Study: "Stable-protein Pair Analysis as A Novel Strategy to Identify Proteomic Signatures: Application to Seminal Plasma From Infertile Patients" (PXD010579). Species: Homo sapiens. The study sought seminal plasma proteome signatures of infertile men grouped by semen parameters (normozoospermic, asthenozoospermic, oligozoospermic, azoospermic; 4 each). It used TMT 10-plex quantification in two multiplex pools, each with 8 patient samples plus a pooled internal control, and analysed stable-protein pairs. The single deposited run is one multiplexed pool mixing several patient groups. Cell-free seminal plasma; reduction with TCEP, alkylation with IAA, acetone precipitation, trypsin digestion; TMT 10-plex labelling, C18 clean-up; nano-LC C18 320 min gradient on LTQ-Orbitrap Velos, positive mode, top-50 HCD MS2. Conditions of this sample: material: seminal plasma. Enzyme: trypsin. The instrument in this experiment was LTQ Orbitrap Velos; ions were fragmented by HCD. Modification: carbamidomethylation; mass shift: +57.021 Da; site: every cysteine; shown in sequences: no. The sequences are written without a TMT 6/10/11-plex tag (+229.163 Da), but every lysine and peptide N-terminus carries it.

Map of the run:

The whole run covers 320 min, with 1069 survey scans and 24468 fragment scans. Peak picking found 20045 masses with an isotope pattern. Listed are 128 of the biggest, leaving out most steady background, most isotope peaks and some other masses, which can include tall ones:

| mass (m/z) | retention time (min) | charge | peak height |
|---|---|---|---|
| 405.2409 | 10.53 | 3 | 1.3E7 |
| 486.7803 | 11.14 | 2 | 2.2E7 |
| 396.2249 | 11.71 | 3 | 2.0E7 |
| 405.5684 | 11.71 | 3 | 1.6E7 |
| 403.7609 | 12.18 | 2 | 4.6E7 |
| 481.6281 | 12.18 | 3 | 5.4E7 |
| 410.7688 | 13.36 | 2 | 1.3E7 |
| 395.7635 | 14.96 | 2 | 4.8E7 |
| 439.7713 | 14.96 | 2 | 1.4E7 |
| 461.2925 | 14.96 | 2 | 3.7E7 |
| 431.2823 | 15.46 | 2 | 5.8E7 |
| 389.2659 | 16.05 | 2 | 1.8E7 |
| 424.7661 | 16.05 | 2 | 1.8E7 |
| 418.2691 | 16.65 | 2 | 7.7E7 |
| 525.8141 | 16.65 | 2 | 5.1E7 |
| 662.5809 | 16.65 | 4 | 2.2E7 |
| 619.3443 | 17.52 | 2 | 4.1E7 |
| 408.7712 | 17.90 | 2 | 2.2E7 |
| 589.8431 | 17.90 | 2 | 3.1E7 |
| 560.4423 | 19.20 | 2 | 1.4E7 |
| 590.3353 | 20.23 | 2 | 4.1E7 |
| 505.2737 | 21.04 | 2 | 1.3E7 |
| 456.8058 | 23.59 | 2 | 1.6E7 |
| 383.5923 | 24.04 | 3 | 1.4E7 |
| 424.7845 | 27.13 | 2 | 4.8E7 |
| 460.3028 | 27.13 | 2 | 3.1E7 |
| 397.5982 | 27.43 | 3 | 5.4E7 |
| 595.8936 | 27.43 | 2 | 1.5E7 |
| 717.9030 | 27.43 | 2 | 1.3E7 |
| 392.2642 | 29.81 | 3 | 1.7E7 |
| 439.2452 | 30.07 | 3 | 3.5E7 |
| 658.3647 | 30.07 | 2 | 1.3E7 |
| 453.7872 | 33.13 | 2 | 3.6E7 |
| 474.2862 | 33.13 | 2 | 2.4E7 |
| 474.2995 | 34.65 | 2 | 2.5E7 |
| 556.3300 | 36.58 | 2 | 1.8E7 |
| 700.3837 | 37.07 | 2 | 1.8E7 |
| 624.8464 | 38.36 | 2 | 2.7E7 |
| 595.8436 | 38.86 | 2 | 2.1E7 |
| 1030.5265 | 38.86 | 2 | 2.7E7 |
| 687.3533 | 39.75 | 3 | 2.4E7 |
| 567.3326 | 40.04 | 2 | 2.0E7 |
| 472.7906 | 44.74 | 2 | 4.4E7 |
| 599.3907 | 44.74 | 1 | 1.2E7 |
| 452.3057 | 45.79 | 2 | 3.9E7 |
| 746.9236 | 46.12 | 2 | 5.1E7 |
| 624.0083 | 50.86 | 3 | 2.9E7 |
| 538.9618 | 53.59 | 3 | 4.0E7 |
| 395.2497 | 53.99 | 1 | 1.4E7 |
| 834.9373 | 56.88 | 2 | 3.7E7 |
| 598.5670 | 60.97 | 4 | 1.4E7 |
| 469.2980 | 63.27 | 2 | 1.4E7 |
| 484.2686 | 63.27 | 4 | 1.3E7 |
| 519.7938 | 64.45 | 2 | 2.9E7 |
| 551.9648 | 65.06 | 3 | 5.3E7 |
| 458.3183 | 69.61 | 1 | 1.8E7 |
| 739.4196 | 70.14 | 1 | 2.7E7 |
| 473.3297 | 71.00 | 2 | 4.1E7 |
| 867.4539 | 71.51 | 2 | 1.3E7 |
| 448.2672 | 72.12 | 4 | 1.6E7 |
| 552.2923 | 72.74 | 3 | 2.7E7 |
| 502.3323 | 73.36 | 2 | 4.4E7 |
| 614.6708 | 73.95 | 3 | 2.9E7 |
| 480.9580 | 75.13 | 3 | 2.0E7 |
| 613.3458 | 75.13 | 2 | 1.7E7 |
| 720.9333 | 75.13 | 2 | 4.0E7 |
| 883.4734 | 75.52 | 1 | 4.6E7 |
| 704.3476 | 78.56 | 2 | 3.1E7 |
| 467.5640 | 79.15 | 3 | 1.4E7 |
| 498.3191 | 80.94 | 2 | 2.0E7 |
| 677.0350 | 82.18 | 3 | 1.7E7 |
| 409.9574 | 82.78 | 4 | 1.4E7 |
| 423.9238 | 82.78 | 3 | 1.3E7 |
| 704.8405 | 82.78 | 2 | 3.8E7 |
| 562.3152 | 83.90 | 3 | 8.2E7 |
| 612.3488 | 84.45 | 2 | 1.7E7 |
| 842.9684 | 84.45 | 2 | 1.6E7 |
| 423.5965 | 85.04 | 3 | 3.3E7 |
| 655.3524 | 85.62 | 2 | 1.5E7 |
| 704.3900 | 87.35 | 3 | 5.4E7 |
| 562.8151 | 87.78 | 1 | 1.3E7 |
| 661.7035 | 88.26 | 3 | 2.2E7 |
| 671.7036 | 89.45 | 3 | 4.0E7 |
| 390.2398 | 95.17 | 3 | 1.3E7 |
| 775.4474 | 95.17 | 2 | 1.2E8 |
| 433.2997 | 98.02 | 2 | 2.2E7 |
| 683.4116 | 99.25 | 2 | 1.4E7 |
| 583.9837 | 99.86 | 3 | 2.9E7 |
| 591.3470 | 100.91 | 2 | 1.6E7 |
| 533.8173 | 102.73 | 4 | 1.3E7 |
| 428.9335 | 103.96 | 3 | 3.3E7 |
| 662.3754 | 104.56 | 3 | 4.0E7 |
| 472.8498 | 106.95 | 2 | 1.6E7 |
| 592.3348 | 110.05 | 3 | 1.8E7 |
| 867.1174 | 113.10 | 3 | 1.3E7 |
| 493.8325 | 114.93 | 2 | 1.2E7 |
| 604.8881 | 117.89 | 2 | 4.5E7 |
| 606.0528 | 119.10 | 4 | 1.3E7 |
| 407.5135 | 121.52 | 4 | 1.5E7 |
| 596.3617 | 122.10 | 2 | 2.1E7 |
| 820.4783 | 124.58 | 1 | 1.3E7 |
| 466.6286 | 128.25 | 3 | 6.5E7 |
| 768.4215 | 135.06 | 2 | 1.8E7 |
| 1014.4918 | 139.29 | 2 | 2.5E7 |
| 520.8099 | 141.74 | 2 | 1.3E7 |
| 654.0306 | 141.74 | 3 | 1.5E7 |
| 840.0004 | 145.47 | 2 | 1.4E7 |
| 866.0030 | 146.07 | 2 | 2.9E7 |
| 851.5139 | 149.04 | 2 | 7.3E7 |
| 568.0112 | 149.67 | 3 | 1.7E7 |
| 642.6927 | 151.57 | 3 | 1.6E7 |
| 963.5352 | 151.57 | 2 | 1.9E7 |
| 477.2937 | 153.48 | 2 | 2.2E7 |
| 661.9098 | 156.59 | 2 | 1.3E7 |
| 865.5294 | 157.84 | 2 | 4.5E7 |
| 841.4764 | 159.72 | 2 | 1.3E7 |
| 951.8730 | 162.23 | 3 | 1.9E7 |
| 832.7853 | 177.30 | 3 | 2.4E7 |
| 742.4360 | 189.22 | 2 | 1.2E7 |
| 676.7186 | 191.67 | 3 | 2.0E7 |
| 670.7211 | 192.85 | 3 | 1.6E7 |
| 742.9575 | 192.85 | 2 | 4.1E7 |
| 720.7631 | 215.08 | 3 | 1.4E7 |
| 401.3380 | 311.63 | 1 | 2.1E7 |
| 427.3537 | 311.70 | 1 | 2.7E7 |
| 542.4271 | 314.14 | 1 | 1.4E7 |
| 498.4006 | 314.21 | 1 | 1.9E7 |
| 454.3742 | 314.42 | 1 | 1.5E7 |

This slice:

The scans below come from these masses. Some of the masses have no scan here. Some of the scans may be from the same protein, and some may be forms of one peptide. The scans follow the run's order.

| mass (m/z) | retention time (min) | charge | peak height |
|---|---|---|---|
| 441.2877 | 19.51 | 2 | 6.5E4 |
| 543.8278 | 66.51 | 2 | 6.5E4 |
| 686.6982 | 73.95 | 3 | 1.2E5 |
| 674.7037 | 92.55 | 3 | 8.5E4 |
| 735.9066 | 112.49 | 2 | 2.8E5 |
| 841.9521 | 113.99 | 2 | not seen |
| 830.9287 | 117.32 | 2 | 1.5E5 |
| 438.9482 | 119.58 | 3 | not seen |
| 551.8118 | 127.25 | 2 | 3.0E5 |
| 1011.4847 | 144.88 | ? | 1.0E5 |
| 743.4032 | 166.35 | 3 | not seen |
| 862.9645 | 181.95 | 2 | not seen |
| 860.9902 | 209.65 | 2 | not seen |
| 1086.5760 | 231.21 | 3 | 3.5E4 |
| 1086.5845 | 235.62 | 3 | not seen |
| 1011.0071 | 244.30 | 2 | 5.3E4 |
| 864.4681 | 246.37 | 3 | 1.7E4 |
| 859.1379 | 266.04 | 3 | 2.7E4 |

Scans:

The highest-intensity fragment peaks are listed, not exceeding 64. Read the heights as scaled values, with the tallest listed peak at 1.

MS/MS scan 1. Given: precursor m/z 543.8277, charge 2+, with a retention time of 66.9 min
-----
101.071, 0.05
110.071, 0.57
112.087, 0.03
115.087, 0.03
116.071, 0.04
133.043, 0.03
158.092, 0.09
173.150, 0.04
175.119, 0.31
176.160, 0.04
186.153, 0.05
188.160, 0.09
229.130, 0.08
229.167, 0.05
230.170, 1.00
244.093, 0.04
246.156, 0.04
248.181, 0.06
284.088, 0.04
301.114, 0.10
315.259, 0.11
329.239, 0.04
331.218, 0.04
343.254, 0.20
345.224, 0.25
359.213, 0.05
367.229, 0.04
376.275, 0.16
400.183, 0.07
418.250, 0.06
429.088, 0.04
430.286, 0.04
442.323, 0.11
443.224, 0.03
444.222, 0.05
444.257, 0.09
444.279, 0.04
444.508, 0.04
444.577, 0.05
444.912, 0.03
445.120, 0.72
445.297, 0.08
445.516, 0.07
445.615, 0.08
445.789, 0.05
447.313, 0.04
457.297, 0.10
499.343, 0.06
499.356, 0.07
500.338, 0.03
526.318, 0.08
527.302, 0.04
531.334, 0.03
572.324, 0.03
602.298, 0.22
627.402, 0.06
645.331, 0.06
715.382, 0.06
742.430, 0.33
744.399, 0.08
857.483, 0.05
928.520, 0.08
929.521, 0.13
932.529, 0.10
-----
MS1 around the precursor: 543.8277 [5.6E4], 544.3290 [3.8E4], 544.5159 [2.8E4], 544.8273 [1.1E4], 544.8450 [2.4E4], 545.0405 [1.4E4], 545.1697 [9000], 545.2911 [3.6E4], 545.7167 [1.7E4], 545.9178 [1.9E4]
Suggested sequence: LVGQDVAR (confidence 0.99)
Peaks accounted for:
230.170: cleaved tag
742.430: b5+
175.119: y1+
345.224: y3+
343.254: b1+
442.323: b2+
315.259: a1+
301.114: GQD internal
158.092: y1-NH3+
229.130: y2-NH3+
744.399: y7+
400.183: VGQD internal
627.402: b4+
645.331: y6+
499.343: b3+
101.071: imm. Q
246.156: y2+
443.224: y4-NH3+
112.087: imm. R-NH3

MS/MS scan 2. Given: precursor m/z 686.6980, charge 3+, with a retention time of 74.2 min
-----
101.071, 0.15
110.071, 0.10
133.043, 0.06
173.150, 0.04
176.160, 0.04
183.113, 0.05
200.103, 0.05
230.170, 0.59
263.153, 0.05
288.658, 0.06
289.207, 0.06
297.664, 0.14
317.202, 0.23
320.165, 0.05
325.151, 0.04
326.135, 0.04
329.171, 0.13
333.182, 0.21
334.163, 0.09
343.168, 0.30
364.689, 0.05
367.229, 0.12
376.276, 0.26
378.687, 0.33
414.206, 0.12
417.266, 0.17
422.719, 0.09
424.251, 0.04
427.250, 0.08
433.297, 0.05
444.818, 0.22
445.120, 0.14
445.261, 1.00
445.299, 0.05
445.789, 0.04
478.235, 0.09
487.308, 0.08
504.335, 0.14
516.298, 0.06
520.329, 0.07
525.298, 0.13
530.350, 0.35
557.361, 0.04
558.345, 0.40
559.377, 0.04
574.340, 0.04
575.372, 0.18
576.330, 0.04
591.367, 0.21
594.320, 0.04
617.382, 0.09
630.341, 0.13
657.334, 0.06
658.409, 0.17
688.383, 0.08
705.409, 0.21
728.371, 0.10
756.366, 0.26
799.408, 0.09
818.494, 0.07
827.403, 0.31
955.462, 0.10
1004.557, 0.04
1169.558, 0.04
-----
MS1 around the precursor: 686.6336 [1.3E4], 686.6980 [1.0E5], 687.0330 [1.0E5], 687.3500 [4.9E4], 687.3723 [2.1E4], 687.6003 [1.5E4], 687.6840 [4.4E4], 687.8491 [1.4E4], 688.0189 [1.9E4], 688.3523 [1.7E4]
Suggested sequence: HGTCAAQVDALNSQK (confidence 0.99)
Peaks accounted for:
230.170: cleaved tag
378.687: b5++
827.403: b6+
343.168: b4++
756.366: b5+
376.276: y1+
705.409: y4+
591.367: y3+
101.071: imm. Q
504.335: y2+
525.298: b3+
414.206: b6++
367.229: b1+
728.371: a5+
955.462: b7+
110.071: imm. H
334.163: b4-H2O++
799.408: a6+
478.235: b7++
688.383: y4-NH3+
487.308: y2-NH3+
818.494: y5+
133.043: imm. C(cam)
200.103: AQ internal
263.153: b3++
1169.558: b9+
424.251: b2+
574.340: y3-NH3+
1004.557: y7+

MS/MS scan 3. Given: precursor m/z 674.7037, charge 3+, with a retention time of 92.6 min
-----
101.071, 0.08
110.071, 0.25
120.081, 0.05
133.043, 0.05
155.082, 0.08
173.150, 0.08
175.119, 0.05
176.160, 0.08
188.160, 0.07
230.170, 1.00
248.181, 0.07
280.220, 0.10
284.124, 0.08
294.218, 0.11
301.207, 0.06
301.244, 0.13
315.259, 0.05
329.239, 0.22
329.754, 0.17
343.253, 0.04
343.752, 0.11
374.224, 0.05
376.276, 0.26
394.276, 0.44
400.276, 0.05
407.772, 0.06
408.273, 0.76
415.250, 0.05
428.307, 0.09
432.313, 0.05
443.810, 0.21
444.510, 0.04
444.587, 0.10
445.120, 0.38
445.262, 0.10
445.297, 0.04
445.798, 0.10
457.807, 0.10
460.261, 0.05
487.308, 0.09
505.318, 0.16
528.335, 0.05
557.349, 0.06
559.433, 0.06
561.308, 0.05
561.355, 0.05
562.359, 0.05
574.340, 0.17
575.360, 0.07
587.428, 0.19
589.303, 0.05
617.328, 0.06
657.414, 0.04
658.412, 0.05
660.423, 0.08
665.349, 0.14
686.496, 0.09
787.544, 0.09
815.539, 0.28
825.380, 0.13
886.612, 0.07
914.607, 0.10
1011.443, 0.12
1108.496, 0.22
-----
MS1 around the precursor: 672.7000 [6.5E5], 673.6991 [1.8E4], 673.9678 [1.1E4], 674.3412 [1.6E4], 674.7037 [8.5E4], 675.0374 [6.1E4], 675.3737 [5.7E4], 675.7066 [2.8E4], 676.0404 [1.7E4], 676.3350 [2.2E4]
Suggested sequence: KVEVPGECCEK (confidence 0.99)
Peaks accounted for:
230.170: cleaved tag
408.273: b3++
815.539: b3+
376.276: y1+
1108.496: y7+
587.428: b1+
505.318: y2+
665.349: y3+
825.380: y4+
1011.443: y6+
343.752: b2++
294.218: b1++
457.807: b4++
914.607: b4+
787.544: a3+
686.496: b2+
487.308: y2-H2O+
284.124: PGE internal
886.612: a4+
559.433: a1+
133.043: imm. C(cam)

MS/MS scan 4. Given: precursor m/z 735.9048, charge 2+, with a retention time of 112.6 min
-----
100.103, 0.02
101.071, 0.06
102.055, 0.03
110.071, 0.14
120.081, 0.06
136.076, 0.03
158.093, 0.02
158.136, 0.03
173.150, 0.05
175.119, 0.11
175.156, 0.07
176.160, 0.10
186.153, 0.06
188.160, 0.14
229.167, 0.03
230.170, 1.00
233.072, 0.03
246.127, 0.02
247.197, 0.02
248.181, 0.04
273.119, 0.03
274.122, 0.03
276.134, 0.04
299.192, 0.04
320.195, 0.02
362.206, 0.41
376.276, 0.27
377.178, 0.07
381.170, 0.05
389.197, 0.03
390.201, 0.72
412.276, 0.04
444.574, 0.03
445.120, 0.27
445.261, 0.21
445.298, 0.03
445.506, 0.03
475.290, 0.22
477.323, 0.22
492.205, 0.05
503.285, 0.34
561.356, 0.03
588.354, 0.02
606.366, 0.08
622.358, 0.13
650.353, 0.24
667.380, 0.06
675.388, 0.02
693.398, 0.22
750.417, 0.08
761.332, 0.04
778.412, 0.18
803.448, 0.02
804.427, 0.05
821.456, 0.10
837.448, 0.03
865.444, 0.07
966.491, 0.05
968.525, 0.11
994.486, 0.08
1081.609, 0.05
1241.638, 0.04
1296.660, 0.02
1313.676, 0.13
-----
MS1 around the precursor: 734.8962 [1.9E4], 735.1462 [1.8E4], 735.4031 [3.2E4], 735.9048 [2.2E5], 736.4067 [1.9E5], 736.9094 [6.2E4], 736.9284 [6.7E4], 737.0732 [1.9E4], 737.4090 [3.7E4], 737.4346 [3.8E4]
Suggested sequence: CLFCVWK (confidence 0.85)
Peaks accounted for:
230.170: cleaved tag
390.201: b1+
362.206: a1+
503.285: b2+
376.276: y1+
650.353: b3+
475.290: a2+
622.358: a3+
968.525: y5+
821.456: y4+
120.081: imm. F
804.427: y4-NH3+
1081.609: y6+
803.448: y4-H2O+

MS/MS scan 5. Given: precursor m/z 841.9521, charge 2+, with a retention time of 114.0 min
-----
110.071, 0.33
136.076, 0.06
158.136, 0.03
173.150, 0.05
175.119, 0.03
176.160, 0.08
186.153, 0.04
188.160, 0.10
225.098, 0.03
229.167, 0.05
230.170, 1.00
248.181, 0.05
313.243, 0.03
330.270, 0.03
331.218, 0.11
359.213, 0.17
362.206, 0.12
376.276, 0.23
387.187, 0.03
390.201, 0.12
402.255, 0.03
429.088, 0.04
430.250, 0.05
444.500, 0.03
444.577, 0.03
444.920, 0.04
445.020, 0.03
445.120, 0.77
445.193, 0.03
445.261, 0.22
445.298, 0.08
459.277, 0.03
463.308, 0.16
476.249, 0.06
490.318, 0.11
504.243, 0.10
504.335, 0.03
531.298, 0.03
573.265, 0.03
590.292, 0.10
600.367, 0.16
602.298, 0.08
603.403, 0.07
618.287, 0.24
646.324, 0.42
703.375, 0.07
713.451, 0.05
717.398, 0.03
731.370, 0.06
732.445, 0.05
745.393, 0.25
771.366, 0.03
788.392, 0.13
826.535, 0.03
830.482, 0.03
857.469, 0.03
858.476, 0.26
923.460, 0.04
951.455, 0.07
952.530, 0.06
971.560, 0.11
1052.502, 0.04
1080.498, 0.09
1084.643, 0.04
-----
Suggested sequence: CNNLGYEINK (confidence 0.99)
Peaks accounted for:
230.170: cleaved tag
618.287: b3+
376.276: y1+
788.392: b5+
390.201: b1+
362.206: a1+
490.318: y2+
590.292: a3+
504.243: b2+
1080.498: b7+
951.455: b6+
703.375: a4+
603.403: y3+
476.249: a2+
731.370: b4+
136.076: imm. Y
952.530: y6+
732.445: y4+
923.460: a6+
1052.502: a7+
771.366: b5-NH3+

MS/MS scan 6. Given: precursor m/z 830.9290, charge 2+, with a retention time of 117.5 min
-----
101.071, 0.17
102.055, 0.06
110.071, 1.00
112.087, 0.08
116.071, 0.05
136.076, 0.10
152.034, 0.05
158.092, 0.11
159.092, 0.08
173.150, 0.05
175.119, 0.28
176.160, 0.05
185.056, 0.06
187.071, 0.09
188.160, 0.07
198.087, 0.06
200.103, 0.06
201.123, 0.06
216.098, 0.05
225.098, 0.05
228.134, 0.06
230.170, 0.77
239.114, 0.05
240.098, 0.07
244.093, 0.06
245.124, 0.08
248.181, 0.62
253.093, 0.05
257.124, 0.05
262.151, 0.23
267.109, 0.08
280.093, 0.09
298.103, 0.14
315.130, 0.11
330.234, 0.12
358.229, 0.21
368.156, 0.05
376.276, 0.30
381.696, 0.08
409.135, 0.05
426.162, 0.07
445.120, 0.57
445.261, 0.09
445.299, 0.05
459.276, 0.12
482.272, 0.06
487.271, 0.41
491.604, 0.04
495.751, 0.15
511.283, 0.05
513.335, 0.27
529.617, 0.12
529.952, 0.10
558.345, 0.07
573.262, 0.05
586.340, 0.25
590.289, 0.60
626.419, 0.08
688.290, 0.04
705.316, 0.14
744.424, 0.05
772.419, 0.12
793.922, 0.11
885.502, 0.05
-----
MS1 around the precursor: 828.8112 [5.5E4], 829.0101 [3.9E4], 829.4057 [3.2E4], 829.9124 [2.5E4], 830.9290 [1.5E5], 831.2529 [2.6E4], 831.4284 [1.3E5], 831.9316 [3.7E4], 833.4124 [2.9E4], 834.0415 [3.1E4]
Suggested sequence: QEVWLAN(deam)GAAESR (confidence 0.99)
Peaks accounted for:
230.170: cleaved tag
590.289: y6+
487.271: b2+
175.119: y1+
586.340: b3+
262.151: y2+
358.229: b1+
101.071: imm. Q
705.316: y7+
459.276: a2+
330.234: a1+
772.419: b4+
158.092: y1-NH3+
315.130: AN(deam)GA internal
112.087: imm. R-NH3
245.124: y2-NH3+
159.092: imm. W
558.345: a3+
200.103: GAA internal
102.055: imm. E
244.093: AN(deam)G internal
885.502: b5+
573.262: y6-NH3+
744.424: a4+
688.290: y7-NH3+

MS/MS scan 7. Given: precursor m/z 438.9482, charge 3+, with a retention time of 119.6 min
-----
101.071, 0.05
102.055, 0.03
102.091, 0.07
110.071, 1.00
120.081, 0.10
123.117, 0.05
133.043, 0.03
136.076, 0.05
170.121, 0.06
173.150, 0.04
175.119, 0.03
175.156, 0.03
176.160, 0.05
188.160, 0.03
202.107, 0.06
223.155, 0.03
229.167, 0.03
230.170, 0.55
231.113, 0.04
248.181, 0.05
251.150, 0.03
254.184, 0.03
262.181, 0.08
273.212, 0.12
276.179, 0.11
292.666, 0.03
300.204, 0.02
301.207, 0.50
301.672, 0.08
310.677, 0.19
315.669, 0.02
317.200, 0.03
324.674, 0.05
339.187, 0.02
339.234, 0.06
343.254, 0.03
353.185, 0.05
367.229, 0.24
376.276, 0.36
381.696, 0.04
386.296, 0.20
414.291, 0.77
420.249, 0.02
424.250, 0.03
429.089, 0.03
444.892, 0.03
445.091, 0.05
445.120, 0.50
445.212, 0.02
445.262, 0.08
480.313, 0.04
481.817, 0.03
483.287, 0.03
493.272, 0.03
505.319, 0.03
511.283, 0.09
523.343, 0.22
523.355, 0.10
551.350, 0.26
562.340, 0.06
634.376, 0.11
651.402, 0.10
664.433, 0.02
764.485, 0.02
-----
Suggested sequence: AIHLQFK (confidence 0.98)
Peaks accounted for:
110.071: imm. H
414.291: b2+
230.170: cleaved tag
301.207: b1+
376.276: y1+
551.350: b3+
523.343: y2+
386.296: a2+
273.212: a1+
634.376: y3-NH3+
276.179: b3++
651.402: y3+
120.081: imm. F
523.355: a3+
101.071: imm. Q
251.150: IH internal
223.155: IH-CO internal
764.485: y4+
664.433: b4+

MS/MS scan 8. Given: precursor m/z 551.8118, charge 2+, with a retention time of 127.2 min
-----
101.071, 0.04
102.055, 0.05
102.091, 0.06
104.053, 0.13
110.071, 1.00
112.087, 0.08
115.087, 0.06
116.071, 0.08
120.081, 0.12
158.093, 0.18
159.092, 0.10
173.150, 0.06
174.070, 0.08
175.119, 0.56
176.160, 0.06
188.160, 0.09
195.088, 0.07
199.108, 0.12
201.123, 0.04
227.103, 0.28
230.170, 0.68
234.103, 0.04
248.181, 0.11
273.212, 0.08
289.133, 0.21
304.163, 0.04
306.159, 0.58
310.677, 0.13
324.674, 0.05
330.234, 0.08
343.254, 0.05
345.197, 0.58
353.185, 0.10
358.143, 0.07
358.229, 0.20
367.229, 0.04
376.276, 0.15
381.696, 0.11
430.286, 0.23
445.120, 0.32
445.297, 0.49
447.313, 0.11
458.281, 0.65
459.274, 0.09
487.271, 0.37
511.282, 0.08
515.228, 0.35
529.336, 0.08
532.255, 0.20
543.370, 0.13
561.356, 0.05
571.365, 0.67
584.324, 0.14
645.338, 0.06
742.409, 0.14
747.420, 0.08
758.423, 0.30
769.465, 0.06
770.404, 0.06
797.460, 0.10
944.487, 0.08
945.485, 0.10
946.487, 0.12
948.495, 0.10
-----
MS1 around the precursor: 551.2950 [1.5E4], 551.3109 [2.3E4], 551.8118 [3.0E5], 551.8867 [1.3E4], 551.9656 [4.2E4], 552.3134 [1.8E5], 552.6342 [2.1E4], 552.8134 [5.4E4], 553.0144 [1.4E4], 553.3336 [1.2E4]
Suggested sequence: DLLPEMR (confidence 0.95)
Peaks accounted for:
230.170: cleaved tag
571.365: b3+
458.281: b2+
306.159: y2+
345.197: b1+
175.119: y1+
515.228: y4-NH3+
758.423: y6+
227.103: PE internal
430.286: a2+
289.133: y2-NH3+
532.255: y4+
158.093: y1-NH3+
104.053: imm. M
543.370: a3+
199.108: PE-CO internal
797.460: b5+
112.087: imm. R-NH3
358.143: PEM internal
645.338: y5+
769.465: a5+
102.055: imm. E

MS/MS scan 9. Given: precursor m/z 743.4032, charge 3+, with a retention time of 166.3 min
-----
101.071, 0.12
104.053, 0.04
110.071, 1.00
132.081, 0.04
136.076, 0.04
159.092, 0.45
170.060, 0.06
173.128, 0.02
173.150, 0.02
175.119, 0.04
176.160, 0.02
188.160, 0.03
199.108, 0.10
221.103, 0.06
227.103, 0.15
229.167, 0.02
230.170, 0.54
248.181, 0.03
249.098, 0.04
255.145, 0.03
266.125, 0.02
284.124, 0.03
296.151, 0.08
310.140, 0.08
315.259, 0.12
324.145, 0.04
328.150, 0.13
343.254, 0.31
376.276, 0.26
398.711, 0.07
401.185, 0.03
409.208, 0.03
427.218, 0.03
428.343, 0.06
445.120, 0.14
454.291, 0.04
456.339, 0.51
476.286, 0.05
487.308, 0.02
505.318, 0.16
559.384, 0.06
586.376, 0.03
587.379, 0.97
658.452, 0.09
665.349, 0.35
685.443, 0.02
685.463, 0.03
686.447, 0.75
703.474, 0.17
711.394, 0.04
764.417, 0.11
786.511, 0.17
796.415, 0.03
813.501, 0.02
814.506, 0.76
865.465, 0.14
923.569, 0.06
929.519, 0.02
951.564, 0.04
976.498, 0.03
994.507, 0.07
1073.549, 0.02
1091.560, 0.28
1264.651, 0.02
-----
Suggested sequence: LIMVQHWPETVCEK (confidence 0.99)
Peaks accounted for:
110.071: imm. H
587.379: b3+
814.506: b5+
686.447: b4+
230.170: cleaved tag
456.339: b2+
159.092: imm. W
665.349: y3+
343.254: b1+
1091.560: y7+
376.276: y1+
786.511: a5+
505.318: y2+
227.103: PE internal
865.465: y5+
328.150: PET internal
101.071: imm. Q
315.259: a1+
764.417: y4+
199.108: PE-CO internal
658.452: a4+
310.140: PET-H2O internal
296.151: HW-CO internal
994.507: y6+
428.343: a2+
559.384: a3+
923.569: a6+
476.286: b6++
951.564: b6+
324.145: HW internal
104.053: imm. M
427.218: PETV internal
976.498: y6-H2O+
266.125: QH internal
1073.549: y7-H2O+
487.308: y2-H2O+

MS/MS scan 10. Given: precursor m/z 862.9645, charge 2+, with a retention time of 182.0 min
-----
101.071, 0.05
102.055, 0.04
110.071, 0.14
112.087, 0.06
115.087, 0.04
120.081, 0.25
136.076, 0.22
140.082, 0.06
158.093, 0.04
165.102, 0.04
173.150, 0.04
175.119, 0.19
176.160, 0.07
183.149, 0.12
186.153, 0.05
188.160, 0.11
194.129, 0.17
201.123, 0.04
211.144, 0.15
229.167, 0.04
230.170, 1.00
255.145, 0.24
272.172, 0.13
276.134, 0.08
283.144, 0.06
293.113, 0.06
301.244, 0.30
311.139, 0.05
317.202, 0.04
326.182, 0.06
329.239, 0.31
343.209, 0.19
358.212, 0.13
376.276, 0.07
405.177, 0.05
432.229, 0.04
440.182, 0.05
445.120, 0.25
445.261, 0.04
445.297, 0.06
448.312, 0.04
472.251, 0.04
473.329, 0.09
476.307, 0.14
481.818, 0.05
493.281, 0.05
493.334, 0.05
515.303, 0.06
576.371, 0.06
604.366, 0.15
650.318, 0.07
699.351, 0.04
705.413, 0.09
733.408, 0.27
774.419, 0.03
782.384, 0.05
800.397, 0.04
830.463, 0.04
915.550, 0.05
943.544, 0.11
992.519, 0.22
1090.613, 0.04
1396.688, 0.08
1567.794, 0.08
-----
Suggested sequence: VFQEPLFYEAPR (confidence 0.99)
Peaks accounted for:
230.170: cleaved tag
329.239: b1+
301.244: a1+
733.408: b4+
120.081: imm. F
255.145: y2-NH3+
136.076: imm. Y
992.519: y8+
175.119: y1+
343.209: y3+
211.144: PL internal
604.366: b3+
476.307: b2+
358.212: PLF internal
272.172: y2+
183.149: PL-CO internal
943.544: b6+
705.413: a4+
1396.688: y11+
276.134: FQ internal
650.318: PLFYE internal
326.182: y3-NH3+
112.087: imm. R-NH3
283.144: FY-CO internal
293.113: YE internal
576.371: a3+
440.182: FYE internal
101.071: imm. Q
405.177: FQE internal
782.384: y6+
311.139: FY internal
915.550: a6+
102.055: imm. E
158.093: y1-NH3+
830.463: b5+
1090.613: b7+
448.312: a2+
472.251: y4+

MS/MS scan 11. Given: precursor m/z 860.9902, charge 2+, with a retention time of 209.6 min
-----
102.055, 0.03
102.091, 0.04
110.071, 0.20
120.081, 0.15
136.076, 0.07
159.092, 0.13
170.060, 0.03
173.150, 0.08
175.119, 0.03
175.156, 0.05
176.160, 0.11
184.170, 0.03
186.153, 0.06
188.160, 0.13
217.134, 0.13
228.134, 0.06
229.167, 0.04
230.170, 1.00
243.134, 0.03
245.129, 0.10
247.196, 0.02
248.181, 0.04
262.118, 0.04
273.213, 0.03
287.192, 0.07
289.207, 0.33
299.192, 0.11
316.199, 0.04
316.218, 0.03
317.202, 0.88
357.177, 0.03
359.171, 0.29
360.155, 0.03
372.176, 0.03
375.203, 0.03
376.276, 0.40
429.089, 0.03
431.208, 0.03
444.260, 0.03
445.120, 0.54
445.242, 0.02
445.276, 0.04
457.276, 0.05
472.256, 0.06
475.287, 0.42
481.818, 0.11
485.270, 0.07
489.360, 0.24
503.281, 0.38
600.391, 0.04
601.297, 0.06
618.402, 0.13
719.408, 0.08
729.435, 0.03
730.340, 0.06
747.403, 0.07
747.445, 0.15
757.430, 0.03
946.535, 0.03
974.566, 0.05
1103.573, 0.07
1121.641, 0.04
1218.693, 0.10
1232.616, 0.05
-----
Suggested sequence: SWPFNLEEIK (confidence 0.99)
Peaks accounted for:
230.170: cleaved tag
317.202: b1+
475.287: a2+
376.276: y1+
503.281: b2+
289.207: a1+
359.171: PFN internal
489.360: y2+
747.445: y4+
120.081: imm. F
217.134: PF-CO internal
618.402: y3+
159.092: imm. W
1218.693: y8+
245.129: PF internal
719.408: a4+
1103.573: b7+
747.403: b4+
485.270: b2-H2O+
730.340: PFNLEE internal
472.256: PFNL internal
601.297: PFNLE internal
228.134: NL internal
1232.616: b8+
974.566: y6+
1121.641: y7+
262.118: FN internal
600.391: y3-H2O+
729.435: y4-H2O+
372.176: LEE internal
243.134: LE internal
102.055: imm. E
431.208: WPF internal
375.203: FNL internal
357.177: NLE internal

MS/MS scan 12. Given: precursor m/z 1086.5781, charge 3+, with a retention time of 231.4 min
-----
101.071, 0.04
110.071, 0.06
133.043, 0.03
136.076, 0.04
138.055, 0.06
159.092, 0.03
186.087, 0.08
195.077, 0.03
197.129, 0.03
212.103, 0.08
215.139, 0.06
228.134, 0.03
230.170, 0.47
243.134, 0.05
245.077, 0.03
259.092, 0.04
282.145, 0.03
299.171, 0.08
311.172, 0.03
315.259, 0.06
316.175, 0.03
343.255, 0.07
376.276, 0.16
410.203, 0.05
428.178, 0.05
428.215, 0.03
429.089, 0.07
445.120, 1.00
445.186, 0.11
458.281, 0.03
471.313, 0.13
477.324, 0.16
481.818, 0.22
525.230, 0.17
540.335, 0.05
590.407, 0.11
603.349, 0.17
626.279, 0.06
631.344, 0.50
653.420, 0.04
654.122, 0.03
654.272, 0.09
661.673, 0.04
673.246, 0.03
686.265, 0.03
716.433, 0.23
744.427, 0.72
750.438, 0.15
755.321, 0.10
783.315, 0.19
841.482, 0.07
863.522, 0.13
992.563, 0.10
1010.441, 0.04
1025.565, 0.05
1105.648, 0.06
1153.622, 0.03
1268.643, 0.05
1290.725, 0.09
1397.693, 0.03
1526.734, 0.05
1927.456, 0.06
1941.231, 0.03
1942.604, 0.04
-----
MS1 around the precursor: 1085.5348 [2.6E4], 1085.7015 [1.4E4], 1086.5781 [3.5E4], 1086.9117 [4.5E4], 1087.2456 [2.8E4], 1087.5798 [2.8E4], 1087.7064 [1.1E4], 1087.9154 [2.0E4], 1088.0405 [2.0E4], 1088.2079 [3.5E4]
Suggested sequence: IQCLPPSQDEEVQTIGQIELCLTK (confidence 0.99)
Peaks accounted for:
744.427: b4+
631.344: b3+
230.170: cleaved tag
716.433: a4+
525.230: PPSQD internal
603.349: a3+
376.276: y1+
477.324: y2+
750.438: y4+
471.313: b2+
863.522: y5+
590.407: y3+
992.563: y6+
1290.725: y9+
654.272: PPSQDE internal
186.087: GQ internal
299.171: IGQ internal
343.255: b1+
841.482: b5+
215.139: TI internal
315.259: a1+
1105.648: y7+
410.203: PPSQ internal
428.178: PSQD internal
1268.643: b9+
1025.565: b7+
243.134: IE internal
1526.734: b11+
101.071: imm. Q
259.092: EE internal
197.129: TI-H2O internal
1153.622: b8+
282.145: PPS internal
686.265: PSQDEE internal
228.134: VQ internal
1397.693: b10+
133.043: imm. C(cam)
428.215: GQIE internal
245.077: DE internal

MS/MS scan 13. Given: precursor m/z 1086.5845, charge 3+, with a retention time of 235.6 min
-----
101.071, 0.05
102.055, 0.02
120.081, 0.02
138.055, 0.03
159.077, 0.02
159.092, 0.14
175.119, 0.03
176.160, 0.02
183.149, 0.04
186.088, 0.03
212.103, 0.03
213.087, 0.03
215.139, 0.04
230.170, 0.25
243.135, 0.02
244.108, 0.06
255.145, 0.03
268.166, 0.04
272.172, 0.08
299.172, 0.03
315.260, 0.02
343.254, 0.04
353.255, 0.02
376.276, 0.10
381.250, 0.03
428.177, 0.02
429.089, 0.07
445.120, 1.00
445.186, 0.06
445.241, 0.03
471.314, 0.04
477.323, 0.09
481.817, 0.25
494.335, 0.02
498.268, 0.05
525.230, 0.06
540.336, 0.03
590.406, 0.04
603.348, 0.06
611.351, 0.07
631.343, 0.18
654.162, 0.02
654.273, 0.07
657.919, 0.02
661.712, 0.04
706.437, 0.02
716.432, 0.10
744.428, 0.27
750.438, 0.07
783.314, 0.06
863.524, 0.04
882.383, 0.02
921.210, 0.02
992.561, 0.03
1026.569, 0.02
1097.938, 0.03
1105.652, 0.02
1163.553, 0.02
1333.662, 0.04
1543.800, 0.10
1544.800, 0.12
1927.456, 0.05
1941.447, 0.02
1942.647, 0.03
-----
Same precursor as scan 12, but 4 min later. Shared peaks include scan 12's b4+, y1+, y2+, y3+, y4+, y5+, y6+ and y7+.
Suggested sequence: IQCLPPSQDEEVQTIGQIELCLTK (confidence 0.90)
Peaks accounted for:
744.428: b4+
230.170: cleaved tag
631.343: b3+
376.276: y1+
716.432: a4+
477.323: y2+
750.438: y4+
654.273: PPSQDE internal
603.348: a3+
525.230: PPSQD internal
101.071: imm. Q
863.524: y5+
590.406: y3+
343.254: b1+
471.314: b2+
299.172: IGQ internal
992.561: y6+
428.177: PSQD internal
315.260: a1+
102.055: imm. E
1105.652: y7+

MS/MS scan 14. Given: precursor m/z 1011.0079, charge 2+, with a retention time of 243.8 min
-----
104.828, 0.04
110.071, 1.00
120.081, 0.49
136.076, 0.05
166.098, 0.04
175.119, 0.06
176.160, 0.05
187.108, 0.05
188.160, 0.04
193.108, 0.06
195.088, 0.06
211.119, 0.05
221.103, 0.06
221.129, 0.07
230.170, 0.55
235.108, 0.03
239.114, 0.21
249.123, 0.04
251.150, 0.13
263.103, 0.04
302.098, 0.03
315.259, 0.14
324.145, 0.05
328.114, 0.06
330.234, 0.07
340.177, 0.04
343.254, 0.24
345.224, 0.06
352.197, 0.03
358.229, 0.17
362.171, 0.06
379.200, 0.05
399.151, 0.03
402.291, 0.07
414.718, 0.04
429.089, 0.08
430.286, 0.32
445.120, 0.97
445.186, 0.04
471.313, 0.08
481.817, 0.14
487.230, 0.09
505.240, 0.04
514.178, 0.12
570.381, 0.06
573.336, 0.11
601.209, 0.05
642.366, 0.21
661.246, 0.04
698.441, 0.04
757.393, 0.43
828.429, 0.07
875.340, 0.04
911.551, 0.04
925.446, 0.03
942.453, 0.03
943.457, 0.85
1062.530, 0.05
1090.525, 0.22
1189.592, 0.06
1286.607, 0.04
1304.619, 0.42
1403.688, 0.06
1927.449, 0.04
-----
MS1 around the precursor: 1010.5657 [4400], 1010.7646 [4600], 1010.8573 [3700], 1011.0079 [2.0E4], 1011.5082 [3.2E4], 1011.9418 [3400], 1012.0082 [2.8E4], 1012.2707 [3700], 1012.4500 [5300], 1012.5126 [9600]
Suggested sequence: LSPDDADFVDVLHTFT (confidence 0.99)
Peaks accounted for:
110.071: imm. H
943.457: b7+
230.170: cleaved tag
120.081: imm. F
757.393: b5+
1304.619: b10+
430.286: b2+
343.254: b1+
1090.525: b8+
642.366: b4+
239.114: HT internal
315.259: a1+
251.150: LH internal
514.178: PDDAD internal
487.230: y4-H2O+
828.429: b6+
402.291: a2+
328.114: PDD internal
221.103: HT-H2O internal
362.171: DFV internal
1403.688: b11+
1189.592: b9+
211.119: HT-CO internal
1062.530: a8+
1286.607: b10-H2O+
505.240: y4+
249.123: y2-H2O+
263.103: DF internal
661.246: PDDADF internal
302.098: DDA internal
399.151: PDDA internal
352.197: LHT internal
235.108: DF-CO internal
925.446: b7-H2O+

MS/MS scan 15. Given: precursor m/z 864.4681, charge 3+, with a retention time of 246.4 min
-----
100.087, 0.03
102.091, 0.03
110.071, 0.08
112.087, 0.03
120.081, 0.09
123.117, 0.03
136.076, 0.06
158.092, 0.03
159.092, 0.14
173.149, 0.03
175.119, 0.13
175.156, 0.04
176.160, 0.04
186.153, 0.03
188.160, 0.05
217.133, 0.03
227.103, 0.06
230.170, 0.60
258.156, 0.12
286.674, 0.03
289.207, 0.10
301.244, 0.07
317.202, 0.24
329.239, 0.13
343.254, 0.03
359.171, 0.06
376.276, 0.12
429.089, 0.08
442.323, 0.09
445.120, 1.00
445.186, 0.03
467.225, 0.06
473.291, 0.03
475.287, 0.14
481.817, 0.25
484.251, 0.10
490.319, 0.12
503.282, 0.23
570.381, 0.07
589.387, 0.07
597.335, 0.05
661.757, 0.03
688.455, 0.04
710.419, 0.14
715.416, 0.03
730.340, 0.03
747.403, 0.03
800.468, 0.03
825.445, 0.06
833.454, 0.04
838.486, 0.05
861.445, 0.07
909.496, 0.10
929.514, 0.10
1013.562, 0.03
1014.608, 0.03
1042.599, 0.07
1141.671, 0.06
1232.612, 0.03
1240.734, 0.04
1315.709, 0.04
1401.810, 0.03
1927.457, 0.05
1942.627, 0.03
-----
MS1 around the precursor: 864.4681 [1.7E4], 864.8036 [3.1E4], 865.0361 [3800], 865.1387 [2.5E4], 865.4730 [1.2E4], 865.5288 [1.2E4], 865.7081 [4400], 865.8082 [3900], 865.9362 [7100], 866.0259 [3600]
Relative to scan 11, this peptide measures about 870.42 Da heavier. Shared peaks include that scan's b1+, b2+, b4+ and b8+.
Suggested sequence: SWPFNLEEIKDLLPEM(ox)R (confidence 0.90)
Peaks accounted for:
230.170: cleaved tag
317.202: b1+
503.282: b2+
159.092: imm. W
475.287: a2+
710.419: y6-CH4SO+
175.119: y1+
258.156: y2-CH4SO+
484.251: y4-CH4SO+
289.207: a1+
909.496: b11++
120.081: imm. F
861.445: b5+
825.445: y7-CH4SO+
359.171: PFN internal
597.335: y5-CH4SO+
833.454: a5+
1232.612: b8+
112.087: imm. R-NH3
747.403: b4+
715.416: EIKD internal
158.092: y1-NH3+
730.340: PFNLEE internal

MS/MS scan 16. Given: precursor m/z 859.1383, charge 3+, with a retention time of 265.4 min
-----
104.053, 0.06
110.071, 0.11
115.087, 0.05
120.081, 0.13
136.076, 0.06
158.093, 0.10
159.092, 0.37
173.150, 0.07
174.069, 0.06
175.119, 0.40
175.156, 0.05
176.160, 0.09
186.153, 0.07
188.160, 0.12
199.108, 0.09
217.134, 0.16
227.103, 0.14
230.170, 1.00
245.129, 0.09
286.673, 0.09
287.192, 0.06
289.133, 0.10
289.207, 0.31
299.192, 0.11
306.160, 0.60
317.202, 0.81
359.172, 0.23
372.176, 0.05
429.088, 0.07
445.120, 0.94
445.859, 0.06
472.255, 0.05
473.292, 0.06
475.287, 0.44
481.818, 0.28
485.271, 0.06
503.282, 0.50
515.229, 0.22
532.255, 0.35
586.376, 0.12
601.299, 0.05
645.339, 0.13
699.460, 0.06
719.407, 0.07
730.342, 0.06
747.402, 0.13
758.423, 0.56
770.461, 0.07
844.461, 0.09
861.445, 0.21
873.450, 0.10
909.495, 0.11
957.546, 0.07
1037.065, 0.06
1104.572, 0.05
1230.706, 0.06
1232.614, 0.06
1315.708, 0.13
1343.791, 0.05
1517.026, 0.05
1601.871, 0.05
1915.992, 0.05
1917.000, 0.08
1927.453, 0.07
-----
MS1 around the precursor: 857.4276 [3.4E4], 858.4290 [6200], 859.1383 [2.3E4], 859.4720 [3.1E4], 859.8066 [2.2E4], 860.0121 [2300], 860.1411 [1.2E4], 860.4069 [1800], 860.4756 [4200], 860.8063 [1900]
Compared with scan 15, the neutral mass is about 15.99 Da lighter. Shared peaks include that scan's b1+, b2+, b4+, b5+, b8+, b11++ and y1+.
Suggested sequence: SWPFNLEEIKDLLPEMR (confidence 0.99)
Peaks accounted for:
230.170: cleaved tag
317.202: b1+
306.160: y2+
758.423: y6+
503.282: b2+
475.287: a2+
175.119: y1+
159.092: imm. W
532.255: y4+
289.207: a1+
359.172: PFN internal
515.229: y4-NH3+
861.445: b5+
217.134: PF-CO internal
227.103: PE internal
747.402: b4+
645.339: y5+
120.081: imm. F
586.376: IKD internal
909.495: b11++
289.133: y2-NH3+
873.450: y7+
158.093: y1-NH3+
245.129: PF internal
199.108: PE-CO internal
719.407: a4+
104.053: imm. M
699.460: IKDL internal
473.292: KD internal
730.342: PFNLEE internal
1037.065: y15++
1230.706: y8+
485.271: b2-H2O+
1232.614: b8+
472.255: PFNL internal
1601.871: y11+
1343.791: y9+
601.299: PFNLE internal
372.176: LEE internal

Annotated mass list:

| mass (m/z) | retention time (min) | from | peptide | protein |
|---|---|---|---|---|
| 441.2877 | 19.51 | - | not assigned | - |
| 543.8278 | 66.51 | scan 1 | LVGQDVAR | LPL |
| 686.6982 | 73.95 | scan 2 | HGTCAAQVDALNSQK | RNASET2 |
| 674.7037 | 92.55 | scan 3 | KVEVPGECCEK | CCN3 |
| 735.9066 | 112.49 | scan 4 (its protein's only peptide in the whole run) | CLFCVWK | UGT2B4 (rests on one peptide) |
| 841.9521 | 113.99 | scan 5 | CNNLGYEINK | LPL |
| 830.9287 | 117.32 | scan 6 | QEVWLAN(deam)GAAESR | RNASET2 |
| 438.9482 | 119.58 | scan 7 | AIHLQFK | CCN3 |
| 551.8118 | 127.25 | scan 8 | DLLPEMR | RNASET2 |
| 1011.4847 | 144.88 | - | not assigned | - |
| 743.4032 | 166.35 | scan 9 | LIMVQHWPETVCEK | RNASET2 |
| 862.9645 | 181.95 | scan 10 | VFQEPLFYEAPR | CTSL |
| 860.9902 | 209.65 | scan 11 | SWPFNLEEIK | RNASET2 |
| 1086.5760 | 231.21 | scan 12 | IQCLPPSQDEEVQTIGQIELCLTK | RNASET2 |
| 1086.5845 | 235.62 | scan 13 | IQCLPPSQDEEVQTIGQIELCLTK | RNASET2 |
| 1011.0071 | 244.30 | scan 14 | LSPDDADFVDVLHTFT | LPL |
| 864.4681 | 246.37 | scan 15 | SWPFNLEEIKDLLPEM(ox)R | RNASET2 |
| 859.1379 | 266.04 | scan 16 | SWPFNLEEIKDLLPEMR | RNASET2 |

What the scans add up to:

- Scans 1, 5 and 14: 3 peptides of Lipoprotein lipase (LPL, P06858). These scans cover residues 130-137, 198-213 and 310-319 of its 475 residues.
- Scans 2, 6, 8, 9, 11, 12, 13, 15 and 16: 7 peptides of Ribonuclease T2 (RNASET2, O00584). These scans cover residues 37-50, 78-94, 118-132, 182-205 and 224-236 of its 256 residues.
- Scans 3 and 7: 2 peptides of CCN family member 3 (CCN3, P48745). These scans cover residues 160-170 and 273-279 of its 357 residues.